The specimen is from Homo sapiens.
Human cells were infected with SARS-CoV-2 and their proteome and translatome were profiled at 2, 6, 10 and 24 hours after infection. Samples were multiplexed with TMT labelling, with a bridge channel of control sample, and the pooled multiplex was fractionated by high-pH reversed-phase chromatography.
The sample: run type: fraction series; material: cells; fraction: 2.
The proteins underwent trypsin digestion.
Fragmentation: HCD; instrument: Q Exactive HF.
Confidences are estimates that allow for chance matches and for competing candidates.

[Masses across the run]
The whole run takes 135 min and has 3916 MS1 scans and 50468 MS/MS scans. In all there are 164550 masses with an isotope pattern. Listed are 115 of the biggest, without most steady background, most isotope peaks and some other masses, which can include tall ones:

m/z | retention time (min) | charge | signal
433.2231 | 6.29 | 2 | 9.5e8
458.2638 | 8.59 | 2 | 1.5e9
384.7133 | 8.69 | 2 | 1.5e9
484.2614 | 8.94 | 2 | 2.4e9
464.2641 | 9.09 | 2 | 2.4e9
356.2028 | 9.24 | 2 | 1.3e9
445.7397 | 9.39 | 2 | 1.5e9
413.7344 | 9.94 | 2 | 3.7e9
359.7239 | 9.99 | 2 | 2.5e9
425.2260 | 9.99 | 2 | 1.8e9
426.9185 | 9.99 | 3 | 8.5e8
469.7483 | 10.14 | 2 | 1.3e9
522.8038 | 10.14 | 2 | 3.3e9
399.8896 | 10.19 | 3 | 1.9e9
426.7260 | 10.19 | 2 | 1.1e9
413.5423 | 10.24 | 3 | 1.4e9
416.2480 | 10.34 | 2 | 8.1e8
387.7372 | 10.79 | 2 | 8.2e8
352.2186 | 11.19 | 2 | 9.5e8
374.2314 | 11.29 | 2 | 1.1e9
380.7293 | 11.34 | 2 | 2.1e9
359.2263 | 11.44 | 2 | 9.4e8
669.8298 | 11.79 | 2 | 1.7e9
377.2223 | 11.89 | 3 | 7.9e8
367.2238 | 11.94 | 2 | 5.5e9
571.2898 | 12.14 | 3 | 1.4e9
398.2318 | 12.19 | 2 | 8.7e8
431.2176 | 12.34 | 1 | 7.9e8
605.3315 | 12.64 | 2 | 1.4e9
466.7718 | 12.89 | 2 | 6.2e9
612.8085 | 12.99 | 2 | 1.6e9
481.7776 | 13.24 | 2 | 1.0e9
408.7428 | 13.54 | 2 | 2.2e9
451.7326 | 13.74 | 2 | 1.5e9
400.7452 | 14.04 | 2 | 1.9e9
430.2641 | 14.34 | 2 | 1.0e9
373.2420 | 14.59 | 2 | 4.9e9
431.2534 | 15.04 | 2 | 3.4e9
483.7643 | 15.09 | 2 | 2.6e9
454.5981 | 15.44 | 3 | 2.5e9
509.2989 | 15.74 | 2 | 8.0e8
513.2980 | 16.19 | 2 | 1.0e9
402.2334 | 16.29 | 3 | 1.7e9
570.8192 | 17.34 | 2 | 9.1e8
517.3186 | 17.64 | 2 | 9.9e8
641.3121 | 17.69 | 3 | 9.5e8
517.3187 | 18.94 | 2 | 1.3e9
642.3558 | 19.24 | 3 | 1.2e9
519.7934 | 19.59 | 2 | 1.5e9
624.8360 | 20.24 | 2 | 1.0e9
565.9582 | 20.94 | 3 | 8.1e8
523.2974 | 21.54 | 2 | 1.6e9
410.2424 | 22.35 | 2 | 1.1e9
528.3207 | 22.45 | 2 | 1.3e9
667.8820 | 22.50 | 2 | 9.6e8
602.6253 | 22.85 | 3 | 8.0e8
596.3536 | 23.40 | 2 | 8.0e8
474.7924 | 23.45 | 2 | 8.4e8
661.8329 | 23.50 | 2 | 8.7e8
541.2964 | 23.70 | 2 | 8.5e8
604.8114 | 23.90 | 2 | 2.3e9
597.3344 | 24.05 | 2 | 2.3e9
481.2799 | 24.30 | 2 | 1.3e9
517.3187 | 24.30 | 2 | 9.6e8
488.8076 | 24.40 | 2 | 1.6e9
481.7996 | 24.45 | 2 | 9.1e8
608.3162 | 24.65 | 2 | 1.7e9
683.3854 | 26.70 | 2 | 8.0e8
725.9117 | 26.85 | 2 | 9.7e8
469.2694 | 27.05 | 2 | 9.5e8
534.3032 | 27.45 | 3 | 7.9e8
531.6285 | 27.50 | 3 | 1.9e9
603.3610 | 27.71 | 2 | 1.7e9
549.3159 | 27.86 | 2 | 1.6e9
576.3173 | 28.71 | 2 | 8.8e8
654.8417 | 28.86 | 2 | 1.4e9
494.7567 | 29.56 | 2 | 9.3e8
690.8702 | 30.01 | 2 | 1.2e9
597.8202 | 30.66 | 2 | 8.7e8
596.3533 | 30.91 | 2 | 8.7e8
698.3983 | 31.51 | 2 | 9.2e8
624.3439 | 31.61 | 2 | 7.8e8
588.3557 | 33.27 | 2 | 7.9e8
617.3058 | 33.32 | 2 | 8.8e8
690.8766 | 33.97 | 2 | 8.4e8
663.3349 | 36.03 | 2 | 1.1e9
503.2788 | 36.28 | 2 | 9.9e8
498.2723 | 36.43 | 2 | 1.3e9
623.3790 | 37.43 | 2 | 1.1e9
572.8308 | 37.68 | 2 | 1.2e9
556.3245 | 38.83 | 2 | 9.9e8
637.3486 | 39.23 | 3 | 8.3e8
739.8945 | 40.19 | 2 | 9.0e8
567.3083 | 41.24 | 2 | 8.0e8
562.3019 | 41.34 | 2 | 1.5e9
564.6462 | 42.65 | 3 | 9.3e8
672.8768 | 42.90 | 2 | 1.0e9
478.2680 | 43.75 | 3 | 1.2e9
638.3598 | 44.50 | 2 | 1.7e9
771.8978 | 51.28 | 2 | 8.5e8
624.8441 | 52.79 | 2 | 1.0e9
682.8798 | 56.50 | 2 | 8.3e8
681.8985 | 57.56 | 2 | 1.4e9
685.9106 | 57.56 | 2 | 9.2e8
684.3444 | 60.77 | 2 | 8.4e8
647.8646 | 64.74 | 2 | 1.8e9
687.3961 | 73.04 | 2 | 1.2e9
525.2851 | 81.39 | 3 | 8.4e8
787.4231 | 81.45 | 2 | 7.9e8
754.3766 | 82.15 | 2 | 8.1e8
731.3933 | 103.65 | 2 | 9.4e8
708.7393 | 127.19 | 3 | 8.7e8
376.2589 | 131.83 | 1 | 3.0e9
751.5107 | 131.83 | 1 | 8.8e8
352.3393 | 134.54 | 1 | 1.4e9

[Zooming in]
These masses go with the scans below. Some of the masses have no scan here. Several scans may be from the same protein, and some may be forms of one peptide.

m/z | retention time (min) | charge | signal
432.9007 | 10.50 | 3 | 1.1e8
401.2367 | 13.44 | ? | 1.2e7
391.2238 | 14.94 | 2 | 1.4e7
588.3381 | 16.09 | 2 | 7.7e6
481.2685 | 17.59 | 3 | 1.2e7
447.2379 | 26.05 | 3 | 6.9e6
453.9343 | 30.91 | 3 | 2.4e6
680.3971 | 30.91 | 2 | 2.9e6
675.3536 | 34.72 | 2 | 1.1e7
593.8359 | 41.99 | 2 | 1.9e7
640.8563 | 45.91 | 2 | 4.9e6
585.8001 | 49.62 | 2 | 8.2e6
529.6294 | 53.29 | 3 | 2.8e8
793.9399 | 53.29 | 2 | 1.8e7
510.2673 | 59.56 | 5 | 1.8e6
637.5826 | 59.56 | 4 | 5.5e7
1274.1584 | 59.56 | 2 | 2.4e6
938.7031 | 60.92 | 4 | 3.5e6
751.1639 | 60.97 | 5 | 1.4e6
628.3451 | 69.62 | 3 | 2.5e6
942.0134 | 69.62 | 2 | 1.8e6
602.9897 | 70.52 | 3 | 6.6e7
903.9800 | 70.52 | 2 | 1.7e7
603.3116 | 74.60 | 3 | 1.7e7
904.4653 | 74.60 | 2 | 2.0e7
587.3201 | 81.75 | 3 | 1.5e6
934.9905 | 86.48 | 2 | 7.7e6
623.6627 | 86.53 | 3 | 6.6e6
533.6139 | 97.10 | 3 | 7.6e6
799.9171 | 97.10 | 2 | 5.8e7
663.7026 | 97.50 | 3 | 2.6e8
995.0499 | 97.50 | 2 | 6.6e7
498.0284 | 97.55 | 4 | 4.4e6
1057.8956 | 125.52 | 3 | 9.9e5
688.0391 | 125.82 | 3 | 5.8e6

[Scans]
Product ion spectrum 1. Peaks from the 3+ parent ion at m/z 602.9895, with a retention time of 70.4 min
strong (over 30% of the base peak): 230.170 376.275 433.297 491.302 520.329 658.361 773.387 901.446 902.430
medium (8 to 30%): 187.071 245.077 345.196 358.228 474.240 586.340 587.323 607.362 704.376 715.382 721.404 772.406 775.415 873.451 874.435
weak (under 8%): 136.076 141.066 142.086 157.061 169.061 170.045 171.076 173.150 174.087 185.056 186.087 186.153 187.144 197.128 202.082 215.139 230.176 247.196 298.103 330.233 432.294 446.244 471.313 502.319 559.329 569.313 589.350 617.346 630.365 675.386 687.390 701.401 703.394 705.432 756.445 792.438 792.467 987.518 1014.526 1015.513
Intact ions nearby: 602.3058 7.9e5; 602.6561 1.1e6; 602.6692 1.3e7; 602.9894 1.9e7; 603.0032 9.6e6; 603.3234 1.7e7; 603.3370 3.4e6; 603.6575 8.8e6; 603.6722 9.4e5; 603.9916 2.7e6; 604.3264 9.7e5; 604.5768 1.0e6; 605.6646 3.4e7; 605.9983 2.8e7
Peptide: (tmt)-DELADEIANSSGK(tmt) (very strong)
Protein: Myosin-9 (MYH9, P35579)
Fragment matches: {"y1": 376.28, "y2": 433.30, "y3": 520.33, "y4": 607.36, "y5": 721.40, "y6": 792.44, "b1": 345.20, "b2": 474.24, "b3": 587.32, "b4": 658.36, "b5": 773.39, "b6": 902.43, "b7": 1015.51, "y3-H2O": 502.32, "y4-H2O": 589.35, "y5-H2O": 703.39, "y5-NH3": 704.38, "y6-NH3": 775.42, "b3-H2O": 569.31, "a2": 446.24, "a3": 559.33, "a4": 630.37, "a6": 874.44, "a7": 987.52, "int NS-CO": 174.09, "int AN": 186.09, "int AD": 187.07, "int NS": 202.08, "int DE": 245.08, "intact tag": 230.17}
Probable second peptide in the scan: (tmt)-QLDEGEISTIDK(tmt) (3+), giving b2 471.31, y2 491.30, b3 586.34, y4 705.43, b4 715.38, b5 772.41, y5 792.47, b6 901.45, b7 1014.53

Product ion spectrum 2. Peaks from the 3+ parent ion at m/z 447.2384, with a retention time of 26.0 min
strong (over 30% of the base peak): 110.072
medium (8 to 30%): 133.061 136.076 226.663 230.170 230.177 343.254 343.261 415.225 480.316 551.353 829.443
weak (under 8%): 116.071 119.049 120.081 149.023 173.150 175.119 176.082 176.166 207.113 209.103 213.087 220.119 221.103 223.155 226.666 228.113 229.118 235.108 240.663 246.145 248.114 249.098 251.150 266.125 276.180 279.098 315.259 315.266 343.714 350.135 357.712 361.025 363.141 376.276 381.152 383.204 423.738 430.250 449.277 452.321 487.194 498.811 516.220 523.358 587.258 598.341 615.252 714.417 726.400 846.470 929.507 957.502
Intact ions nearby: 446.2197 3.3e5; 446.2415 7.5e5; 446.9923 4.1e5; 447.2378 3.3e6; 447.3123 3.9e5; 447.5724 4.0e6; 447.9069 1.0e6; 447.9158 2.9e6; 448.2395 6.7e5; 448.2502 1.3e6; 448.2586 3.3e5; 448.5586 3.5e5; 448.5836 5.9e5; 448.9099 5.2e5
Peptide: (tmt)-LHAYDQHLN (very strong)
Protein: U6 snRNA-associated Sm-like protein LSm3 (LSM3, P62310)
Fragment matches: {"y1": 133.06, "y2": 246.15, "y3": 383.20, "b1": 343.25, "b2": 480.32, "b2++": 240.66, "b3": 551.35, "b3++": 276.18, "b4": 714.42, "b4++": 357.71, "b5": 829.44, "b5++": 415.23, "b6": 957.50, "y2-NH3": 229.12, "a1": 315.26, "a2": 452.32, "a3": 523.36, "a6": 929.51, "int AY-CO": 207.11, "int HA": 209.10, "int HL-CO": 223.16, "int AY": 235.11, "int HL": 251.15, "int QH": 266.13, "int YD": 279.10, "int AYD": 350.14, "int DQH": 381.15, "int HAYD": 487.19, "immonium H": 110.07, "immonium Y": 136.08, "intact tag": 230.17}

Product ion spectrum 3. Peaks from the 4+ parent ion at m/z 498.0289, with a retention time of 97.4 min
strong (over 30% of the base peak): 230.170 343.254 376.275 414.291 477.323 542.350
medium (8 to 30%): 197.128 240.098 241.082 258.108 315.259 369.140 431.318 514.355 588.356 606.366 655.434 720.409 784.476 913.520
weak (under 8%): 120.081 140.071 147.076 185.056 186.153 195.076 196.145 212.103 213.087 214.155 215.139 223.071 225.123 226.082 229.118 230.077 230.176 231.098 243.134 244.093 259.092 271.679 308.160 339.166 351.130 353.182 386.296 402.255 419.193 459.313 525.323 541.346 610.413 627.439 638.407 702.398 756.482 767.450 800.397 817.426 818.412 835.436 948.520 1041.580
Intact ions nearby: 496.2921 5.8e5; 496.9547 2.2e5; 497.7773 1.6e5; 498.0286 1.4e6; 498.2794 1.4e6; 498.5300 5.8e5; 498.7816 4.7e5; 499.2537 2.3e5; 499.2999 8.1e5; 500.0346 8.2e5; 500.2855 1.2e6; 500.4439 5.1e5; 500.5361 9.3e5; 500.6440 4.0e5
Peptide: (tmt)-IAQLEEQLDNETK(tmt) (very strong)
Protein: Myosin-9 (MYH9, P35579)
Fragment matches: {"y1": 376.28, "y2": 477.32, "y3": 606.37, "y4": 720.41, "y5": 835.44, "y6": 948.52, "b1": 343.25, "b2": 414.29, "b3": 542.35, "b4": 655.43, "b5": 784.48, "b6": 913.52, "b7": 1041.58, "y2-H2O": 459.31, "y3-H2O": 588.36, "y4-H2O": 702.40, "y5-H2O": 817.43, "y5-NH3": 818.41, "b3-NH3": 525.32, "b4-NH3": 638.41, "b5-NH3": 767.45, "a1": 315.26, "a2": 386.30, "a3": 514.36, "a4": 627.44, "a5": 756.48, "int ET-H2O": 213.09, "int LE-CO": 215.14, "int LE-H2O": 225.12, "int NE-H2O": 226.08, "int LD": 229.12, "int DN": 230.08, "int ET": 231.10, "int EQ-H2O": 240.10, "int EE-H2O": 241.08, "int LE": 243.13, "int NE": 244.09, "int EQ": 258.11, "int EE": 259.09, "intact tag": 230.17}

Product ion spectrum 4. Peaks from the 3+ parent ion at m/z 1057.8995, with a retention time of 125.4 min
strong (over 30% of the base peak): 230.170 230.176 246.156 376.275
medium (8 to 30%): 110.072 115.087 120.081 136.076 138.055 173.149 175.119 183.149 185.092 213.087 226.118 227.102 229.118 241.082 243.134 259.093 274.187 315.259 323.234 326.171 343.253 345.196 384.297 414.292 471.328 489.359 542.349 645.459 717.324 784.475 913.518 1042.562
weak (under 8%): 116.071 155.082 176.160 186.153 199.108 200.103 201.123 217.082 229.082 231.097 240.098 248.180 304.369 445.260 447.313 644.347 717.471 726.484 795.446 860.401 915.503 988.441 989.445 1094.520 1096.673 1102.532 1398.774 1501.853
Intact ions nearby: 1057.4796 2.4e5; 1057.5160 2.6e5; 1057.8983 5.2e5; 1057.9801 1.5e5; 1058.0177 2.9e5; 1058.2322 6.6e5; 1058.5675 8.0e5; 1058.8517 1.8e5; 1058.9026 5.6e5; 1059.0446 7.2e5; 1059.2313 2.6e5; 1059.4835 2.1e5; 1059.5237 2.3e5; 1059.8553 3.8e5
Peptide: (tmt)-IAQLEEELEEEQGNTELINDRLK(tmt) (strong)
Protein: Myosin-9 (MYH9, P35579)
Fragment matches: {"y1": 376.28, "y2": 489.36, "y3": 645.46, "y3++": 323.23, "y11": 1501.85, "b1": 343.25, "b2": 414.29, "b3": 542.35, "b5": 784.48, "b6": 913.52, "b7": 1042.56, "a1": 315.26, "intact tag": 230.17}

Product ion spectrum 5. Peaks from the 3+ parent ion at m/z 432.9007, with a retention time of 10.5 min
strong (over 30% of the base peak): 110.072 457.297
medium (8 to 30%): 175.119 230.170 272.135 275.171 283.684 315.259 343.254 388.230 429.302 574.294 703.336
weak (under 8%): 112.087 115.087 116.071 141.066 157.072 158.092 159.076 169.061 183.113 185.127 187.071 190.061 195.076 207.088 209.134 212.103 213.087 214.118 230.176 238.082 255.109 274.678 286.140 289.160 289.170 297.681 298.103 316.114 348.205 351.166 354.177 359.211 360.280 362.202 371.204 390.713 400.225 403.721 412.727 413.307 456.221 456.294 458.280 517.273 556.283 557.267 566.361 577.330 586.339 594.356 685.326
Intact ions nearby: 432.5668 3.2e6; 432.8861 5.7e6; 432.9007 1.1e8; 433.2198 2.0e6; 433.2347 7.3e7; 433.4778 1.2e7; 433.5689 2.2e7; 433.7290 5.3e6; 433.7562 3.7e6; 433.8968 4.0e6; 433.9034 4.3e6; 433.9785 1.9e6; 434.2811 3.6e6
Peptide: (tmt)-INHEGEVNR (very strong)
Protein: Histone-binding protein RBBP7 (RBBP7, Q16576) (or a close relative)
Fragment matches: {"y1": 175.12, "y2": 289.16, "y3": 388.23, "y4": 517.27, "y5": 574.29, "y6": 703.34, "b1": 343.25, "b2": 457.30, "b3": 594.36, "b3++": 297.68, "b4++": 362.20, "b5++": 390.71, "y1-NH3": 158.09, "y2-NH3": 272.14, "y3-NH3": 371.20, "y5-H2O": 556.28, "y5-NH3": 557.27, "y6-H2O": 685.33, "b3-NH3": 577.33, "b3-NH3++": 289.17, "a1": 315.26, "a2": 429.30, "a3": 566.36, "int EG-CO": 159.08, "int EG-H2O": 169.06, "int EG": 187.07, "int VN": 214.12, "int GEV": 286.14, "int EGE-H2O": 298.10, "int EGE": 316.11, "immonium H": 110.07, "immonium R-NH3": 112.09, "intact tag": 230.17}

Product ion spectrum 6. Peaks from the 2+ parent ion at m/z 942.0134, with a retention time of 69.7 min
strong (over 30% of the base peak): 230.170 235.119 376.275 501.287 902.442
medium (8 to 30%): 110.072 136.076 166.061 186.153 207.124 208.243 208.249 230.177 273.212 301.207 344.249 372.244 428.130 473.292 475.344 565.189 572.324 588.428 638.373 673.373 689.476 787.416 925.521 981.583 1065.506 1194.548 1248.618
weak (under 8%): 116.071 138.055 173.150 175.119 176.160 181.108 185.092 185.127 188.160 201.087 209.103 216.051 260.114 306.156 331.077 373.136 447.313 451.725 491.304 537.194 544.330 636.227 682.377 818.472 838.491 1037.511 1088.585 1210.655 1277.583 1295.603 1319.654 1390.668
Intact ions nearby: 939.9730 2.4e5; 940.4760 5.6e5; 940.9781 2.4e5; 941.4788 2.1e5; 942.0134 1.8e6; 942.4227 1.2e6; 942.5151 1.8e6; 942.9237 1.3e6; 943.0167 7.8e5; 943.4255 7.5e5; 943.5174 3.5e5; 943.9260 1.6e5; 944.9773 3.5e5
Peptide: (tmt)-AAEATNDYETLVK(tmt) (very strong)
Protein: DNA excision repair protein ERCC-6-like (ERCC6L, Q2NKX8)
Fragment matches: {"y1": 376.28, "y2": 475.34, "y3": 588.43, "y4": 689.48, "y6": 981.58, "y8": 1210.66, "b1": 301.21, "b2": 372.24, "b3": 501.29, "b4": 572.32, "b5": 673.37, "b6": 787.42, "b7": 902.44, "b8": 1065.51, "b9": 1194.55, "b10": 1295.60, "b10-H2O": 1277.58, "b11-H2O": 1390.67, "a1": 273.21, "a2": 344.25, "a3": 473.29, "a4": 544.33, "a8": 1037.51, "int AE": 201.09, "immonium Y": 136.08, "intact tag": 230.17}

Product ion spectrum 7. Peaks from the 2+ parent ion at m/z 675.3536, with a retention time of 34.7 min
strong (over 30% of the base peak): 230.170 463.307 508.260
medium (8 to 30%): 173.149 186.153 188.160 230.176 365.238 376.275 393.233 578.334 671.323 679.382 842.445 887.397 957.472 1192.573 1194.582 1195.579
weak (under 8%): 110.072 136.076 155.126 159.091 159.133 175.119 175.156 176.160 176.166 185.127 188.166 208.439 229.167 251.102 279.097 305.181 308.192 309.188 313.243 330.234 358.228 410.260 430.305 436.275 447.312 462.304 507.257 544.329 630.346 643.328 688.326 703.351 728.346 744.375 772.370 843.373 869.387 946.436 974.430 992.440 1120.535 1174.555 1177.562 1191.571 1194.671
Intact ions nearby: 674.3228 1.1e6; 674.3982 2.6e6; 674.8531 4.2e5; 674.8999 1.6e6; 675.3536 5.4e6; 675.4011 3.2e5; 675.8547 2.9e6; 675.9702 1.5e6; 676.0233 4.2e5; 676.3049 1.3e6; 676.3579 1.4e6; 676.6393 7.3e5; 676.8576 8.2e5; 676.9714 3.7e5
Peptide: (tmt)-YDYTDSK(tmt) (very strong)
Protein: Poly(A)-specific ribonuclease PARN (PARN, O95453)
Fragment matches: {"y1": 376.28, "y2": 463.31, "y3": 578.33, "y4": 679.38, "y5": 842.45, "y6": 957.47, "b1": 393.23, "b2": 508.26, "b3": 671.32, "b4": 772.37, "b5": 887.40, "b6": 974.43, "b5-H2O": 869.39, "a1": 365.24, "a3": 643.33, "a4": 744.38, "a6": 946.44, "int DY-CO": 251.10, "int DY": 279.10, "immonium Y": 136.08, "intact tag": 230.17}

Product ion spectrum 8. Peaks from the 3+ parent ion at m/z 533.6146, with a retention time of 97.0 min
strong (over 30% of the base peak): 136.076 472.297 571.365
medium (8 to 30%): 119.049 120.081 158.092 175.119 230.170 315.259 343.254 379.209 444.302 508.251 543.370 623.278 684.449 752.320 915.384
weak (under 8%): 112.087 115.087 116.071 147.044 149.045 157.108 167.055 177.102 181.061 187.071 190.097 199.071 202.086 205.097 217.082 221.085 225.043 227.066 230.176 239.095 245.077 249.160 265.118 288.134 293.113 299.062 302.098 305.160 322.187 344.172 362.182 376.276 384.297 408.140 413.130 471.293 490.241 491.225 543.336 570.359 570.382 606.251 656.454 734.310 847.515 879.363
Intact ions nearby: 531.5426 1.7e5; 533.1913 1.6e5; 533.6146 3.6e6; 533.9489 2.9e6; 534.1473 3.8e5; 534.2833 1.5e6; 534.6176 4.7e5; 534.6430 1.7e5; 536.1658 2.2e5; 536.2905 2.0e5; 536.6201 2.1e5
Peptide: (tmt)-IEVLYEDEGFR (very strong)
Protein: 26S proteasome non-ATPase regulatory subunit 1 (PSMD1, Q99460)
Fragment matches: {"y1": 175.12, "y2": 322.19, "y3": 379.21, "y4": 508.25, "y5": 623.28, "y6": 752.32, "y7": 915.38, "b1": 343.25, "b2": 472.30, "b3": 571.37, "b4": 684.45, "b5": 847.52, "y1-H2O": 157.11, "y1-NH3": 158.09, "y2-NH3": 305.16, "y3-NH3": 362.18, "y4-H2O": 490.24, "y4-NH3": 491.23, "y5-NH3": 606.25, "y6-H2O": 734.31, "a1": 315.26, "a2": 444.30, "a3": 543.37, "a4": 656.45, "int GF-CO": 177.10, "int EG": 187.07, "int GF": 205.10, "int ED-CO": 217.08, "int ED-H2O": 227.07, "int ED": 245.08, "int YE-CO": 265.12, "int YE": 293.11, "int DEG": 302.10, "int YED": 408.14, "immonium R-NH3": 112.09, "immonium F": 120.08, "immonium Y": 136.08, "intact tag": 230.17}

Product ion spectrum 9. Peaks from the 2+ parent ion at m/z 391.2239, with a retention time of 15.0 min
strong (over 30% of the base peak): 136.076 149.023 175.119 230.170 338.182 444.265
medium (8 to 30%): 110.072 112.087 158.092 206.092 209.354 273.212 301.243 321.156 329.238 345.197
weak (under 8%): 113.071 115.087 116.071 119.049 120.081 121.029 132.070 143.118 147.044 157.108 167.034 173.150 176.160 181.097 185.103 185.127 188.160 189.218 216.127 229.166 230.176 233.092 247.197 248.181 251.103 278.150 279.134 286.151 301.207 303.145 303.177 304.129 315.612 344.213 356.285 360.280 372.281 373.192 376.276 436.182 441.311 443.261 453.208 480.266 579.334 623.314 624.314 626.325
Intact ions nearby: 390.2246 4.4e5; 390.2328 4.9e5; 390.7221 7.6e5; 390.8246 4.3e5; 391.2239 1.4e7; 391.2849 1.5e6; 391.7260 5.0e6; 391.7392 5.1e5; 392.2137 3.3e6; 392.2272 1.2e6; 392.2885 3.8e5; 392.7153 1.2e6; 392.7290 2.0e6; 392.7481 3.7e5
Peptide: unidentified

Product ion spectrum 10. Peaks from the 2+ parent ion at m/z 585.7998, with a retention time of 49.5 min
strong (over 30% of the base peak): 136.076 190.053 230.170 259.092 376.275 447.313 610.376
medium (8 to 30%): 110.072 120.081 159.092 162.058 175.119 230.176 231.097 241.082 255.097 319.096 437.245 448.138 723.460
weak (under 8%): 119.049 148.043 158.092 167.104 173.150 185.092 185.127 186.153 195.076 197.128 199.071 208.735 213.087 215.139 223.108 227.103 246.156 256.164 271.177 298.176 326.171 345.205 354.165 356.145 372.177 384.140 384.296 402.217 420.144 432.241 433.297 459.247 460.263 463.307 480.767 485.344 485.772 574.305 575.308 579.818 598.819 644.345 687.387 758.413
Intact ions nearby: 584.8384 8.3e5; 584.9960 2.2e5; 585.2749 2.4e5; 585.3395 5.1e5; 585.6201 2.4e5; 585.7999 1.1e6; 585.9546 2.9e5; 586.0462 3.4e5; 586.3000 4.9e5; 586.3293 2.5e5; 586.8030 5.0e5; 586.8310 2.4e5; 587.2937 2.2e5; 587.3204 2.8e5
Peptide: (ac)-M(ox)EEIYAK(tmt) (very strong)
Protein: Nucleoporin Nup43 (NUP43, Q8NFH3)
Fragment matches: {"y1": 376.28, "y2": 447.31, "y3": 610.38, "y4": 723.46, "b1": 190.05, "b2": 319.10, "b3": 448.14, "b2-CH4SO": 255.10, "b3-CH4SO": 384.14, "a1": 162.06, "a3": 420.14, "int EE-CO": 231.10, "int EE-H2O": 241.08, "int EE": 259.09, "int EEI-H2O": 354.17, "int EEI": 372.18, "immonium Y": 136.08, "intact tag": 230.17}

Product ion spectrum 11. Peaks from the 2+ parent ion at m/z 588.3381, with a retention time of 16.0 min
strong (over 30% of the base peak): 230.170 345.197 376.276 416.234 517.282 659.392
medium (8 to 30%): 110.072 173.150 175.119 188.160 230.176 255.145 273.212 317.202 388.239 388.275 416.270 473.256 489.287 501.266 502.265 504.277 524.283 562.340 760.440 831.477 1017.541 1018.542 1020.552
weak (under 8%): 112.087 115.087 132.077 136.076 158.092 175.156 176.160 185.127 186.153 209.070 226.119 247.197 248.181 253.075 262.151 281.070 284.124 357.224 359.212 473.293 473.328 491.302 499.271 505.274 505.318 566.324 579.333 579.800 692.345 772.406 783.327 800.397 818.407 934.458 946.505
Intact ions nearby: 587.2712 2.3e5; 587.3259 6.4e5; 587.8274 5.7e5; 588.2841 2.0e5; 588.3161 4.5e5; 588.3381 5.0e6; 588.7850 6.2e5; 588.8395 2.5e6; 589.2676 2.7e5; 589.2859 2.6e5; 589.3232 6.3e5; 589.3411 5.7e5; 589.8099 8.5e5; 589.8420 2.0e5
Peptide: (tmt)-DATPGEK(tmt) (very strong)
Protein: DNA excision repair protein ERCC-6-like (ERCC6L, Q2NKX8)
Fragment matches: {"y1": 376.28, "y2": 505.32, "y3": 562.34, "y4": 659.39, "y5": 760.44, "y6": 831.48, "b1": 345.20, "b2": 416.23, "b3": 517.28, "b6": 800.40, "b3-H2O": 499.27, "a1": 317.20, "a2": 388.24, "a3": 489.29, "a6": 772.41, "p-H2O++": 579.33, "int PGE": 284.12, "intact tag": 230.17}

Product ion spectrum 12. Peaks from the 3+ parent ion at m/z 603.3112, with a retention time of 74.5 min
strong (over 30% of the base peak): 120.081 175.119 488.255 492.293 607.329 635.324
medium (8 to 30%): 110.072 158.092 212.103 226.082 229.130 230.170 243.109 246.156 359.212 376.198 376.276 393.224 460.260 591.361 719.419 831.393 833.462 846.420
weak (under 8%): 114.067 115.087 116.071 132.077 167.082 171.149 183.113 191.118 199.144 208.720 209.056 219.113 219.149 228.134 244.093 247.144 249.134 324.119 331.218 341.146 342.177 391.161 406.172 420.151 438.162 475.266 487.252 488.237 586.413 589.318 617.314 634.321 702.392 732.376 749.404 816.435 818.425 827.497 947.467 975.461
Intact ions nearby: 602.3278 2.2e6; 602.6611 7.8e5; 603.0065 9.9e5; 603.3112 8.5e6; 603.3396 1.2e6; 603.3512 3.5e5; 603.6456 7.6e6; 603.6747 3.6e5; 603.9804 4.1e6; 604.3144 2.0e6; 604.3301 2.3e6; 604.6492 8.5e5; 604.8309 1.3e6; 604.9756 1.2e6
Peptide: (tmt)-EEFPNENQVVFAR (very strong)
Protein: Endoplasmic reticulum resident protein 44 (ERP44, Q9BS26)
Fragment matches: {"y1": 175.12, "y2": 246.16, "y3": 393.22, "y4": 492.29, "y5": 591.36, "y6": 719.42, "y7": 833.46, "b1": 359.21, "b2": 488.26, "b3": 635.32, "b4": 732.38, "b5": 846.42, "b6": 975.46, "y1-NH3": 158.09, "y2-NH3": 229.13, "y3-NH3": 376.20, "y4-NH3": 475.27, "y6-NH3": 702.39, "y7-NH3": 816.44, "b3-H2O": 617.31, "a1": 331.22, "a2": 460.26, "a3": 607.33, "a5": 818.43, "a6": 947.47, "int VV-CO": 171.15, "int FA-CO": 191.12, "int VV": 199.14, "int PN": 212.10, "int FA": 219.11, "int VF-CO": 219.15, "int NE-H2O": 226.08, "int QV": 228.13, "int NQ": 243.11, "int NE": 244.09, "int VF": 247.14, "int PNE": 341.15, "int NQV": 342.18, "immonium F": 120.08, "intact tag": 230.17}

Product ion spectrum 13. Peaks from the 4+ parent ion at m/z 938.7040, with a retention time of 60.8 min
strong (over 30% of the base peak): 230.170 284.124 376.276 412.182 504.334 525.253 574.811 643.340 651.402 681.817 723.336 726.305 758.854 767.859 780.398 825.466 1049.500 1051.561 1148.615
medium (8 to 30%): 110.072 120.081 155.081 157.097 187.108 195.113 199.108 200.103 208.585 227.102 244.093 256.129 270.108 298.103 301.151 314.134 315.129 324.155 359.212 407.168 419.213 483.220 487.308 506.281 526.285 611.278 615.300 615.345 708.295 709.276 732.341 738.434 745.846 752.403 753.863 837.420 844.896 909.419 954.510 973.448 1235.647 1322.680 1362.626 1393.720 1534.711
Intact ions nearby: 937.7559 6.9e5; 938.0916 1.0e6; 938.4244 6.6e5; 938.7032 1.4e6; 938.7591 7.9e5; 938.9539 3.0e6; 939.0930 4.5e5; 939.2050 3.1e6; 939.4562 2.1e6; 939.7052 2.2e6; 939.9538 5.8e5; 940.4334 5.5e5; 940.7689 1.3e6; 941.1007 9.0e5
Peptide: (tmt)-EFHHGPDPTDTAPGEQAQDVASSPPESSFQK(tmt) (very strong)
Protein: Endoplasmic reticulum resident protein 44 (ERP44, Q9BS26)
Fragment matches: {"y1": 376.28, "y2": 504.33, "y3": 651.40, "y4": 738.43, "y5": 825.47, "y6": 954.51, "y7": 1051.56, "y7++": 526.29, "y8": 1148.62, "y8++": 574.81, "y9": 1235.65, "y10": 1322.68, "y11": 1393.72, "b1": 359.21, "b2": 506.28, "b3": 643.34, "b4": 780.40, "b5": 837.42, "b5++": 419.21, "b7": 1049.50, "b7++": 525.25, "b10": 1362.63, "b10++": 681.82, "b11++": 732.34, "b12": 1534.71, "b12++": 767.86, "b14++": 844.90, "b15++": 909.42, "b16++": 973.45, "y2-NH3": 487.31, "b9-H2O++": 615.30, "b11-H2O++": 723.34, "b12-H2O++": 758.85, "a3": 615.35, "a4": 752.40, "int GP": 155.08, "int PP": 195.11, "int PT": 199.11, "int QA": 200.10, "int PE": 227.10, "int QD": 244.09, "int GPD": 270.11, "int PGE": 284.12, "int DPT": 314.13, "int GEQ": 315.13, "int PPE": 324.16, "int HGPD": 407.17, "int PGEQ": 412.18, "int PGEQA": 483.22, "int PGEQAQ": 611.28, "immonium H": 110.07, "immonium F": 120.08, "intact tag": 230.17}

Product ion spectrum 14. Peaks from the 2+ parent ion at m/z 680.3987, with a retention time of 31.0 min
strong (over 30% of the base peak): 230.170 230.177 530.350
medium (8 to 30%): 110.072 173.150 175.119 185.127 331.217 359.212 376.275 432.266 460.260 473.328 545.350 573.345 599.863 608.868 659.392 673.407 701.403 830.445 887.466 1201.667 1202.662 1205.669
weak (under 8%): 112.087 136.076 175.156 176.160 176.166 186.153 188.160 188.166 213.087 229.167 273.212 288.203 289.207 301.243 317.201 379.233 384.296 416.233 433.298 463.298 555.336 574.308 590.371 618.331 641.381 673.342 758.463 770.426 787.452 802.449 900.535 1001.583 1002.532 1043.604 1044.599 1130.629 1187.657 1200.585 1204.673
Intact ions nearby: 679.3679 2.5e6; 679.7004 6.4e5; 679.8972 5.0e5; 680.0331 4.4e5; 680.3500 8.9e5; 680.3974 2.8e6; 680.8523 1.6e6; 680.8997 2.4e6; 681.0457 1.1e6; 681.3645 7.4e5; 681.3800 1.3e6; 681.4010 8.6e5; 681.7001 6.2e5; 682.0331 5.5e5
Peptide: (tmt)-ETLQEGPK(tmt) (very strong)
Protein: DNA excision repair protein ERCC-6-like (ERCC6L, Q2NKX8)
Fragment matches: {"y1": 376.28, "y2": 473.33, "y3": 530.35, "y4": 659.39, "y5": 787.45, "y6": 900.54, "y7": 1001.58, "b1": 359.21, "b2": 460.26, "b3": 573.35, "b4": 701.40, "b5": 830.45, "b6": 887.47, "y4-H2O": 641.38, "y5-NH3": 770.43, "b3-H2O": 555.34, "a1": 331.22, "a2": 432.27, "a3": 545.35, "a4": 673.41, "a5": 802.45, "intact tag": 230.17}

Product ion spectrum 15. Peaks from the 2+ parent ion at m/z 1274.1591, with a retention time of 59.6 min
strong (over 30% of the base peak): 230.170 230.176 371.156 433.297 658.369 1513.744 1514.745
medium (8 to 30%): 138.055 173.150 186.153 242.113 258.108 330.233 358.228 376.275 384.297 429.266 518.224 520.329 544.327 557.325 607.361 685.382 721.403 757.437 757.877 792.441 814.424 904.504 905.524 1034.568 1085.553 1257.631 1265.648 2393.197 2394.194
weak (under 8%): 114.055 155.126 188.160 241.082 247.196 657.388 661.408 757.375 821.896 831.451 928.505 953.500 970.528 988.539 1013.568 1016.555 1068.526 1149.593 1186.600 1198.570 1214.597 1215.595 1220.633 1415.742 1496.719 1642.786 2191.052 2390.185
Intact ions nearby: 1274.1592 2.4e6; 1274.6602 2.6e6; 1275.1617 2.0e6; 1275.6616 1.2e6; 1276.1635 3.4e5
Relative to scan 1, the neutral mass is about 740.36 Da heavier. Shared peaks include that scan's y1, y2, y3, y4, y5 and y6. Shifted by that mass: scan 1's b1 to 1085.55 (b7 here), b2 to 1214.60 (b8 here), b5 to 1513.74 (b11 here), b6 to 1642.79 (b12 here).
Peptide: (tmt)-QAQQERDELADEIANSSGK(tmt) (very strong)
Protein: Myosin-9 (MYH9, P35579)
Fragment matches: {"y1": 376.28, "y2": 433.30, "y3": 520.33, "y4": 607.36, "y5": 721.40, "y6": 792.44, "y7": 905.52, "y8": 1034.57, "y9": 1149.59, "y10": 1220.63, "b1": 358.23, "b2": 429.27, "b3": 557.33, "b4": 685.38, "b5": 814.42, "b6": 970.53, "b7": 1085.55, "b8": 1214.60, "b11": 1513.74, "b11++": 757.38, "b12": 1642.79, "b12++": 821.90, "y8-H2O": 1016.56, "b6-NH3": 953.50, "b7-NH3": 1068.53, "b11-NH3": 1496.72, "a1": 330.23, "a4": 657.39, "a8": 1186.60, "p-NH3++": 1265.65, "int QE": 258.11, "intact tag": 230.17, "b11++ 13C": 757.88, "b8 13C": 1215.60, "b11 13C": 1514.75}

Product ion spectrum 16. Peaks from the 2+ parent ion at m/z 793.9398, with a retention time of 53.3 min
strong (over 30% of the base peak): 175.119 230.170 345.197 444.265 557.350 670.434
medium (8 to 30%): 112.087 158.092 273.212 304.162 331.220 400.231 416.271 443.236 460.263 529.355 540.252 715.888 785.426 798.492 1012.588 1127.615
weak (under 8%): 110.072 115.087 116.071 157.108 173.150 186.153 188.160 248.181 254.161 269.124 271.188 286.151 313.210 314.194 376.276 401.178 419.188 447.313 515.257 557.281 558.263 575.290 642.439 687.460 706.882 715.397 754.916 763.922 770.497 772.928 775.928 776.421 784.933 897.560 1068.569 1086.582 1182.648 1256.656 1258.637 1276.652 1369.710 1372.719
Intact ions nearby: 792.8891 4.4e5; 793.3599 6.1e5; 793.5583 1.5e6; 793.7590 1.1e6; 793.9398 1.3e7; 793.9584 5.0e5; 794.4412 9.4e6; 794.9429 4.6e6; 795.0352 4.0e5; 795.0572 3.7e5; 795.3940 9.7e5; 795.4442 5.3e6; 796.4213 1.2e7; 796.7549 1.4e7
Peptide: (tmt)-DVLLQVDDERR (very strong)
Protein: Myosin-9 (MYH9, P35579)
Fragment matches: {"y1": 175.12, "y2": 331.22, "y3": 460.26, "y4": 575.29, "b1": 345.20, "b2": 444.27, "b3": 557.35, "b4": 670.43, "b5": 798.49, "b6": 897.56, "b7": 1012.59, "b8": 1127.62, "b9": 1256.66, "b10++": 706.88, "y1-H2O": 157.11, "y1-NH3": 158.09, "y2-H2O": 313.21, "y2-NH3": 314.19, "y3-NH3": 443.24, "y4-H2O": 557.28, "y4-NH3": 558.26, "a2": 416.27, "a3": 529.36, "a4": 642.44, "a5": 770.50, "p-H2O++": 784.93, "p-NH3++": 785.43, "int ER": 286.15, "int DER": 401.18, "immonium R-NH3": 112.09, "intact tag": 230.17}

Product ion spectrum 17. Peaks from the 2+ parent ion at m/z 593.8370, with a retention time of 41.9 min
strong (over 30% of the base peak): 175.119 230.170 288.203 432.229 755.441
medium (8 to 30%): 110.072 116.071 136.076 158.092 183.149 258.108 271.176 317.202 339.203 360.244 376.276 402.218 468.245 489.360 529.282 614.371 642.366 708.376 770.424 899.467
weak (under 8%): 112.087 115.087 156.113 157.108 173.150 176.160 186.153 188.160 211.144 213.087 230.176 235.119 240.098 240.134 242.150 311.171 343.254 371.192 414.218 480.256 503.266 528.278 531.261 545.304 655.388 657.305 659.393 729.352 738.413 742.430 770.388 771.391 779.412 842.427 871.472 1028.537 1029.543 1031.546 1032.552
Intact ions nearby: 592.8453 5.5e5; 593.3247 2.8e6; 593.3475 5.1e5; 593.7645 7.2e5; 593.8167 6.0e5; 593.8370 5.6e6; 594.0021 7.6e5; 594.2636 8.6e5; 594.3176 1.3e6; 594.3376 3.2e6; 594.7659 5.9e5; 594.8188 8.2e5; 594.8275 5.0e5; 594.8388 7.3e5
Peptide: (tmt)-SDPIQEIR (very strong)
Protein: Endoplasmic reticulum resident protein 44 (ERP44, Q9BS26)
Fragment matches: {"y1": 175.12, "y2": 288.20, "y4": 545.30, "y6": 755.44, "b1": 317.20, "b2": 432.23, "b3": 529.28, "b4": 642.37, "b5": 770.42, "b6": 899.47, "y1-H2O": 157.11, "y1-NH3": 158.09, "y2-NH3": 271.18, "y4-NH3": 528.28, "y6-NH3": 738.41, "b2-H2O": 414.22, "a4": 614.37, "a5": 742.43, "a6": 871.47, "int PI-CO": 183.15, "int PI": 211.14, "int DP": 213.09, "int QE-H2O": 240.10, "int IQ": 242.15, "int QE": 258.11, "int PIQ": 339.20, "int IQE": 371.19, "int PIQE": 468.25, "immonium R-NH3": 112.09, "intact tag": 230.17}

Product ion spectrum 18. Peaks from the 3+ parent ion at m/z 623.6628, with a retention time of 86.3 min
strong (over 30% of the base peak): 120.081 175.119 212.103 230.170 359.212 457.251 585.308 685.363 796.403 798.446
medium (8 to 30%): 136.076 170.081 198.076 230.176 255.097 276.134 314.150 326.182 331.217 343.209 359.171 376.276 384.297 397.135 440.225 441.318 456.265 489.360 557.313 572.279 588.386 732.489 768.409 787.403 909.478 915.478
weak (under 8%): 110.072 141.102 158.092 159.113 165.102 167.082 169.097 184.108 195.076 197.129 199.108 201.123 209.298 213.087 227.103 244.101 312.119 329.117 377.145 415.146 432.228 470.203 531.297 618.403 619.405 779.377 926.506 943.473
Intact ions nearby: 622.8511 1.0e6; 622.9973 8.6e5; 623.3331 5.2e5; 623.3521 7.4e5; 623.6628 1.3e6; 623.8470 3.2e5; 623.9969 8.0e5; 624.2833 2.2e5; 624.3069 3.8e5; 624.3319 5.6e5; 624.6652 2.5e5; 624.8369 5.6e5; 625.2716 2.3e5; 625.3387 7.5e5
Peptide: (tmt)-EPEPNFQLLDNPAR (very strong)
Protein: 26S proteasome non-ATPase regulatory subunit 1 (PSMD1, Q99460)
Fragment matches: {"y1": 175.12, "y3": 343.21, "y4": 457.25, "y5": 572.28, "y6": 685.36, "y7": 798.45, "y8": 926.51, "b1": 359.21, "b2": 456.27, "b3": 585.31, "b5": 796.40, "b6": 943.47, "y1-NH3": 158.09, "y3-NH3": 326.18, "y4-NH3": 440.23, "y8-NH3": 909.48, "b5-NH3": 779.38, "a1": 331.22, "a3": 557.31, "a5": 768.41, "a6": 915.48, "int PA-CO": 141.10, "int PA": 169.10, "int PN-CO": 184.11, "int PE-CO": 199.11, "int PN": 212.10, "int PE": 227.10, "int FQ": 276.13, "int PNF": 359.17, "immonium F": 120.08, "intact tag": 230.17}

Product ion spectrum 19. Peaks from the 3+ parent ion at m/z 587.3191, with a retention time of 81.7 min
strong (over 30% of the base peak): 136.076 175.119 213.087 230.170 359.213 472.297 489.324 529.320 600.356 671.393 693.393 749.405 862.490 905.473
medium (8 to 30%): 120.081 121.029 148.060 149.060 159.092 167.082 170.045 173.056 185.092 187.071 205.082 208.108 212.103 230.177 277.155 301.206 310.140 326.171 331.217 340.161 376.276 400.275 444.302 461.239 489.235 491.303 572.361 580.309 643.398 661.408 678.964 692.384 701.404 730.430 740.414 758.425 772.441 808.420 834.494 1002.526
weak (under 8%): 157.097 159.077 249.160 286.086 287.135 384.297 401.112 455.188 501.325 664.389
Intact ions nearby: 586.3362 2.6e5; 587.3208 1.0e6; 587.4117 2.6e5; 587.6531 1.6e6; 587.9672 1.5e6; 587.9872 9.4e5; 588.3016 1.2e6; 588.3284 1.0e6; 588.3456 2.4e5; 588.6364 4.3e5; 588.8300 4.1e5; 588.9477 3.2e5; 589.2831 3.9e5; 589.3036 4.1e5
Peptide: (tmt)-ELQASPPDLYIER (very strong)
Protein: CDK2-associated and cullin domain-containing protein 1 (CACUL1, Q86Y37)
Fragment matches: {"y1": 175.12, "y4": 580.31, "y5": 693.39, "y6": 808.42, "y7": 905.47, "y8": 1002.53, "b1": 359.21, "b2": 472.30, "b3": 600.36, "b4": 671.39, "b5": 758.43, "y2-NH3": 287.14, "b5-H2O": 740.41, "a1": 331.22, "a2": 444.30, "a3": 572.36, "a4": 643.40, "a5": 730.43, "int SP-CO": 157.10, "int AS": 159.08, "int SP-H2O": 167.08, "int SP": 185.09, "int PD": 213.09, "int LY-CO": 249.16, "int LY": 277.16, "int PPD": 310.14, "int PDL": 326.17, "int PDLY": 489.24, "immonium Y": 136.08, "intact tag": 230.17}

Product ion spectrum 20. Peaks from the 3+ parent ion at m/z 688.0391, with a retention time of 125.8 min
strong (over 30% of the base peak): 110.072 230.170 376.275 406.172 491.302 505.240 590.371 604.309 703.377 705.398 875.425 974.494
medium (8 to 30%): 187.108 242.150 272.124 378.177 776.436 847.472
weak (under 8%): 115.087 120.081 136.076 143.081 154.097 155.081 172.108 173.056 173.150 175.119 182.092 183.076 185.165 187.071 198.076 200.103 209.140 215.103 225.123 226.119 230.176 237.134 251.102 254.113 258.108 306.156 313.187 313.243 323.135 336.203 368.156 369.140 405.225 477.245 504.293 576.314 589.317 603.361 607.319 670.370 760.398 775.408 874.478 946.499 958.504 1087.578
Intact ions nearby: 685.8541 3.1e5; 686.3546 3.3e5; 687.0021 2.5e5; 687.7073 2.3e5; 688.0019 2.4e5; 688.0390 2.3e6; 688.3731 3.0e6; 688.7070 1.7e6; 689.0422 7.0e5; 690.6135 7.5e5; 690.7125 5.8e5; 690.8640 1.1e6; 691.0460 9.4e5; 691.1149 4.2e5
Peptide: not identified

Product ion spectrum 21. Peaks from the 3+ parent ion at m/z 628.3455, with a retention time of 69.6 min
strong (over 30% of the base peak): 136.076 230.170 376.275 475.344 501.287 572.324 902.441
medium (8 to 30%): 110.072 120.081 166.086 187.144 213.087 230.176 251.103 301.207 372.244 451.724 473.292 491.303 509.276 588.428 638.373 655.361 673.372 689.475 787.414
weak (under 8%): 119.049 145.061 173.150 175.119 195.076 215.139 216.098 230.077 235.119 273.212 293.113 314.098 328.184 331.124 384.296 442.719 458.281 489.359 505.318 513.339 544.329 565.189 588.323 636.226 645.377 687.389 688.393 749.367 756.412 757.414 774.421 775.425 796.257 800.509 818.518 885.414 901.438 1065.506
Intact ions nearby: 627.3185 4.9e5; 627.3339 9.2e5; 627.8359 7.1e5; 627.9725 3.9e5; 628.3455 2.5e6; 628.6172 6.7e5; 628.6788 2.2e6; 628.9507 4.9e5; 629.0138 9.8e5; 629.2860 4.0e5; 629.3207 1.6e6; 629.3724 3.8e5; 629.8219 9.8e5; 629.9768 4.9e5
The same neutral mass as scan 6, at another charge and at about the same time. Shared peaks include that scan's b5, b6, b7, b8, y1, y2, y3 and y4.
Peptide: (tmt)-AAEATNDYETLVK(tmt) (very strong)
Protein: DNA excision repair protein ERCC-6-like (ERCC6L, Q2NKX8)
Fragment matches: {"y1": 376.28, "y2": 475.34, "y3": 588.43, "y4": 689.48, "y5": 818.52, "b1": 301.21, "b2": 372.24, "b3": 501.29, "b4": 572.32, "b5": 673.37, "b6": 787.41, "b7": 902.44, "b8": 1065.51, "y5-H2O": 800.51, "b5-H2O": 655.36, "b7-NH3": 885.41, "a1": 273.21, "a3": 473.29, "a4": 544.33, "a5": 645.38, "int TL-CO": 187.14, "int TL": 215.14, "int TN": 216.10, "int ND": 230.08, "int YE": 293.11, "int TND": 331.12, "immonium Y": 136.08, "intact tag": 230.17}

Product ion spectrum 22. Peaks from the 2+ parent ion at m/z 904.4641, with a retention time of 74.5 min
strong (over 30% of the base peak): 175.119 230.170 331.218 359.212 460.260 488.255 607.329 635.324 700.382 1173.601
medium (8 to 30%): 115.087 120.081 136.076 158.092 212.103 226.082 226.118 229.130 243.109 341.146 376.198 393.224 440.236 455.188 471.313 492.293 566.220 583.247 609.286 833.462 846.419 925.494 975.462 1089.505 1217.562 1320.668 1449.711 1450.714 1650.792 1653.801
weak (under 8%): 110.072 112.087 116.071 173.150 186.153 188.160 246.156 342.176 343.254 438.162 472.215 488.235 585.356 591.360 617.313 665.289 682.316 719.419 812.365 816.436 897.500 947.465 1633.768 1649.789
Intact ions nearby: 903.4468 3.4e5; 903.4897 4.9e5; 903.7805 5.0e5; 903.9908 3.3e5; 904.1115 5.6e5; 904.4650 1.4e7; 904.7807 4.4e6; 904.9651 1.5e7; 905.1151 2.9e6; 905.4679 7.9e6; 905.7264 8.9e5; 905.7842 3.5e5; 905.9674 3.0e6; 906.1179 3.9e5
The same neutral mass as scan 12, at another charge and at about the same time. Recurring here: that scan's b6, y1, y2, y3, y4, y5, y6 and y7.
Peptide: (tmt)-EEFPNENQVVFAR (very strong)
Protein: Endoplasmic reticulum resident protein 44 (ERP44, Q9BS26)
Fragment matches: {"y1": 175.12, "y2": 246.16, "y3": 393.22, "y4": 492.29, "y5": 591.36, "y6": 719.42, "y7": 833.46, "y10": 1173.60, "y11": 1320.67, "y12": 1449.71, "b1": 359.21, "b2": 488.26, "b3": 635.32, "b5": 846.42, "b6": 975.46, "b7": 1089.51, "b8": 1217.56, "y1-NH3": 158.09, "y2-NH3": 229.13, "y3-NH3": 376.20, "y7-NH3": 816.44, "b3-H2O": 617.31, "a1": 331.22, "a2": 460.26, "a3": 607.33, "a6": 947.47, "int PN": 212.10, "int NQ": 243.11, "int PNE": 341.15, "int NQV": 342.18, "int PNEN": 455.19, "int PNENQ": 583.25, "int PNENQV": 682.32, "immonium R-NH3": 112.09, "immonium F": 120.08, "intact tag": 230.17, "y12 13C": 1450.71}
Probable second peptide in the scan: (tmt)-LQNDPQLEAEYQQLQEDHQR (3+), giving y3 440.24, b2 471.31, b3 585.36, b4 700.38, y6 812.37, b6 925.49

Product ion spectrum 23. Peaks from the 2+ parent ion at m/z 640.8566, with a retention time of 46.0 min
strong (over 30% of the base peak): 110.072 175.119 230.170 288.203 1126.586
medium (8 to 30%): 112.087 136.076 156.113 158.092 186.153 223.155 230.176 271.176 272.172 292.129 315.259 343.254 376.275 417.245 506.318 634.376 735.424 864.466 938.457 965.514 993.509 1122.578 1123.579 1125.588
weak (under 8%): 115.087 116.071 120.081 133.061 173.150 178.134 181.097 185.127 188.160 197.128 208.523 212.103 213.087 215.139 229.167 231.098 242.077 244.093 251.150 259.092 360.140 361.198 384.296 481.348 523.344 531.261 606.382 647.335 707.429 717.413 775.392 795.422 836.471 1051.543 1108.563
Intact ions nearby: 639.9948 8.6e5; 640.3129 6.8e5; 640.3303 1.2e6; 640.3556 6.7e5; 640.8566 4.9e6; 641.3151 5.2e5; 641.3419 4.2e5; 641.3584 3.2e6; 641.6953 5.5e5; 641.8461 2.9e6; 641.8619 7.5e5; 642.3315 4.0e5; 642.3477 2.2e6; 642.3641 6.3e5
Peptide: (tmt)-IYQTEELR (very strong)
Protein: Testis-expressed protein 10 (TEX10, Q9NXF1)
Fragment matches: {"y1": 175.12, "y2": 288.20, "y3": 417.25, "y5": 647.34, "y6": 775.39, "y7": 938.46, "b1": 343.25, "b2": 506.32, "b3": 634.38, "b4": 735.42, "b5": 864.47, "b6": 993.51, "y1-NH3": 158.09, "y2-NH3": 271.18, "b4-H2O": 717.41, "a1": 315.26, "a3": 606.38, "a4": 707.43, "a5": 836.47, "a6": 965.51, "int TE-H2O": 213.09, "int TE": 231.10, "int EE": 259.09, "int YQ": 292.13, "int TEE": 360.14, "immonium R-NH3": 112.09, "immonium Y": 136.08, "intact tag": 230.17}

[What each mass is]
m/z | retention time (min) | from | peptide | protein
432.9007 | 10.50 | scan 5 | (tmt)-INHEGEVNR | RBBP7 (or a close relative)
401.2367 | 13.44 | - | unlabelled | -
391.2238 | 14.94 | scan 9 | unlabelled | -
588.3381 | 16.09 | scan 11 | (tmt)-DATPGEK(tmt) | ERCC6L
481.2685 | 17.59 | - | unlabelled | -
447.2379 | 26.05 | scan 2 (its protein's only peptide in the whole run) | (tmt)-LHAYDQHLN | LSM3 (rests on one peptide)
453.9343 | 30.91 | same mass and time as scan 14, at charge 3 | (tmt)-ETLQEGPK(tmt) | ERCC6L
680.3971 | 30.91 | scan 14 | (tmt)-ETLQEGPK(tmt) | ERCC6L
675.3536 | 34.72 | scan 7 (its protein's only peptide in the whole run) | (tmt)-YDYTDSK(tmt) | PARN (rests on one peptide)
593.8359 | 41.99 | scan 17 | (tmt)-SDPIQEIR | ERP44
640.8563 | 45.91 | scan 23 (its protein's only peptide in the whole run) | (tmt)-IYQTEELR | TEX10 (rests on one peptide)
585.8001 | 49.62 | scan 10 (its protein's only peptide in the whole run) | (ac)-M(ox)EEIYAK(tmt) | NUP43 (rests on one peptide)
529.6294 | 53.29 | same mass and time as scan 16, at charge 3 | (tmt)-DVLLQVDDERR | MYH9
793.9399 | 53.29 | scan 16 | (tmt)-DVLLQVDDERR | MYH9
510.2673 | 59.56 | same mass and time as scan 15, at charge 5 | (tmt)-QAQQERDELADEIANSSGK(tmt) | MYH9
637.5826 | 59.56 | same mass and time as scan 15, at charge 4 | (tmt)-QAQQERDELADEIANSSGK(tmt) | MYH9
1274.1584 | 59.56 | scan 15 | (tmt)-QAQQERDELADEIANSSGK(tmt) | MYH9
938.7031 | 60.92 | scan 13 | (tmt)-EFHHGPDPTDTAPGEQAQDVASSPPESSFQK(tmt) | ERP44
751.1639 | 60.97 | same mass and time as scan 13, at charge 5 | (tmt)-EFHHGPDPTDTAPGEQAQDVASSPPESSFQK(tmt) | ERP44
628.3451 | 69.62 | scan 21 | (tmt)-AAEATNDYETLVK(tmt) | ERCC6L
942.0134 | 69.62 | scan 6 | (tmt)-AAEATNDYETLVK(tmt) | ERCC6L
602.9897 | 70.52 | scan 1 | (tmt)-DELADEIANSSGK(tmt) | MYH9
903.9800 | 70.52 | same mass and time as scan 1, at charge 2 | (tmt)-DELADEIANSSGK(tmt) | MYH9
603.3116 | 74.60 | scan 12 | (tmt)-EEFPNENQVVFAR | ERP44
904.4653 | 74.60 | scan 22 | (tmt)-EEFPNENQVVFAR | ERP44
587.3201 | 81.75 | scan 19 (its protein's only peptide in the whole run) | (tmt)-ELQASPPDLYIER | CACUL1 (rests on one peptide)
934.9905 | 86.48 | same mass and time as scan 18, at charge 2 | (tmt)-EPEPNFQLLDNPAR | PSMD1
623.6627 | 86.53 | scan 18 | (tmt)-EPEPNFQLLDNPAR | PSMD1
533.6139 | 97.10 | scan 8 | (tmt)-IEVLYEDEGFR | PSMD1
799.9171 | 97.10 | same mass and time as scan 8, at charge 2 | (tmt)-IEVLYEDEGFR | PSMD1
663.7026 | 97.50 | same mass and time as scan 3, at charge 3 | (tmt)-IAQLEEQLDNETK(tmt) | MYH9
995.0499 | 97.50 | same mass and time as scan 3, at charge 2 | (tmt)-IAQLEEQLDNETK(tmt) | MYH9
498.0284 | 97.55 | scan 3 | (tmt)-IAQLEEQLDNETK(tmt) | MYH9
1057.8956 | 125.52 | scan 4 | (tmt)-IAQLEEELEEEQGNTELINDRLK(tmt) | MYH9
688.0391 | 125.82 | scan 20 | unlabelled | -

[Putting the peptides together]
- Scans 1, 3, 4, 15 and 16: 5 peptides of Myosin-9 (MYH9, P35579). These scans cover residues 1698-1716, 1731-1753, 1816-1828 and 1846-1856 of its 1960 residues.
- Scans 6, 11, 14 and 21: 3 peptides of DNA excision repair protein ERCC-6-like (ERCC6L, Q2NKX8). These scans cover residues 301-307, 846-853 and 1193-1205 of its 1250 residues.
- Scans 8 and 18: 2 peptides of 26S proteasome non-ATPase regulatory subunit 1 (PSMD1, Q99460). These scans cover residues 45-55 and 870-883 of its 953 residues.
- Scans 12, 13, 17 and 22: 3 peptides of Endoplasmic reticulum resident protein 44 (ERP44, Q9BS26). These scans cover residues 77-89, 141-148 and 359-389 of its 406 residues.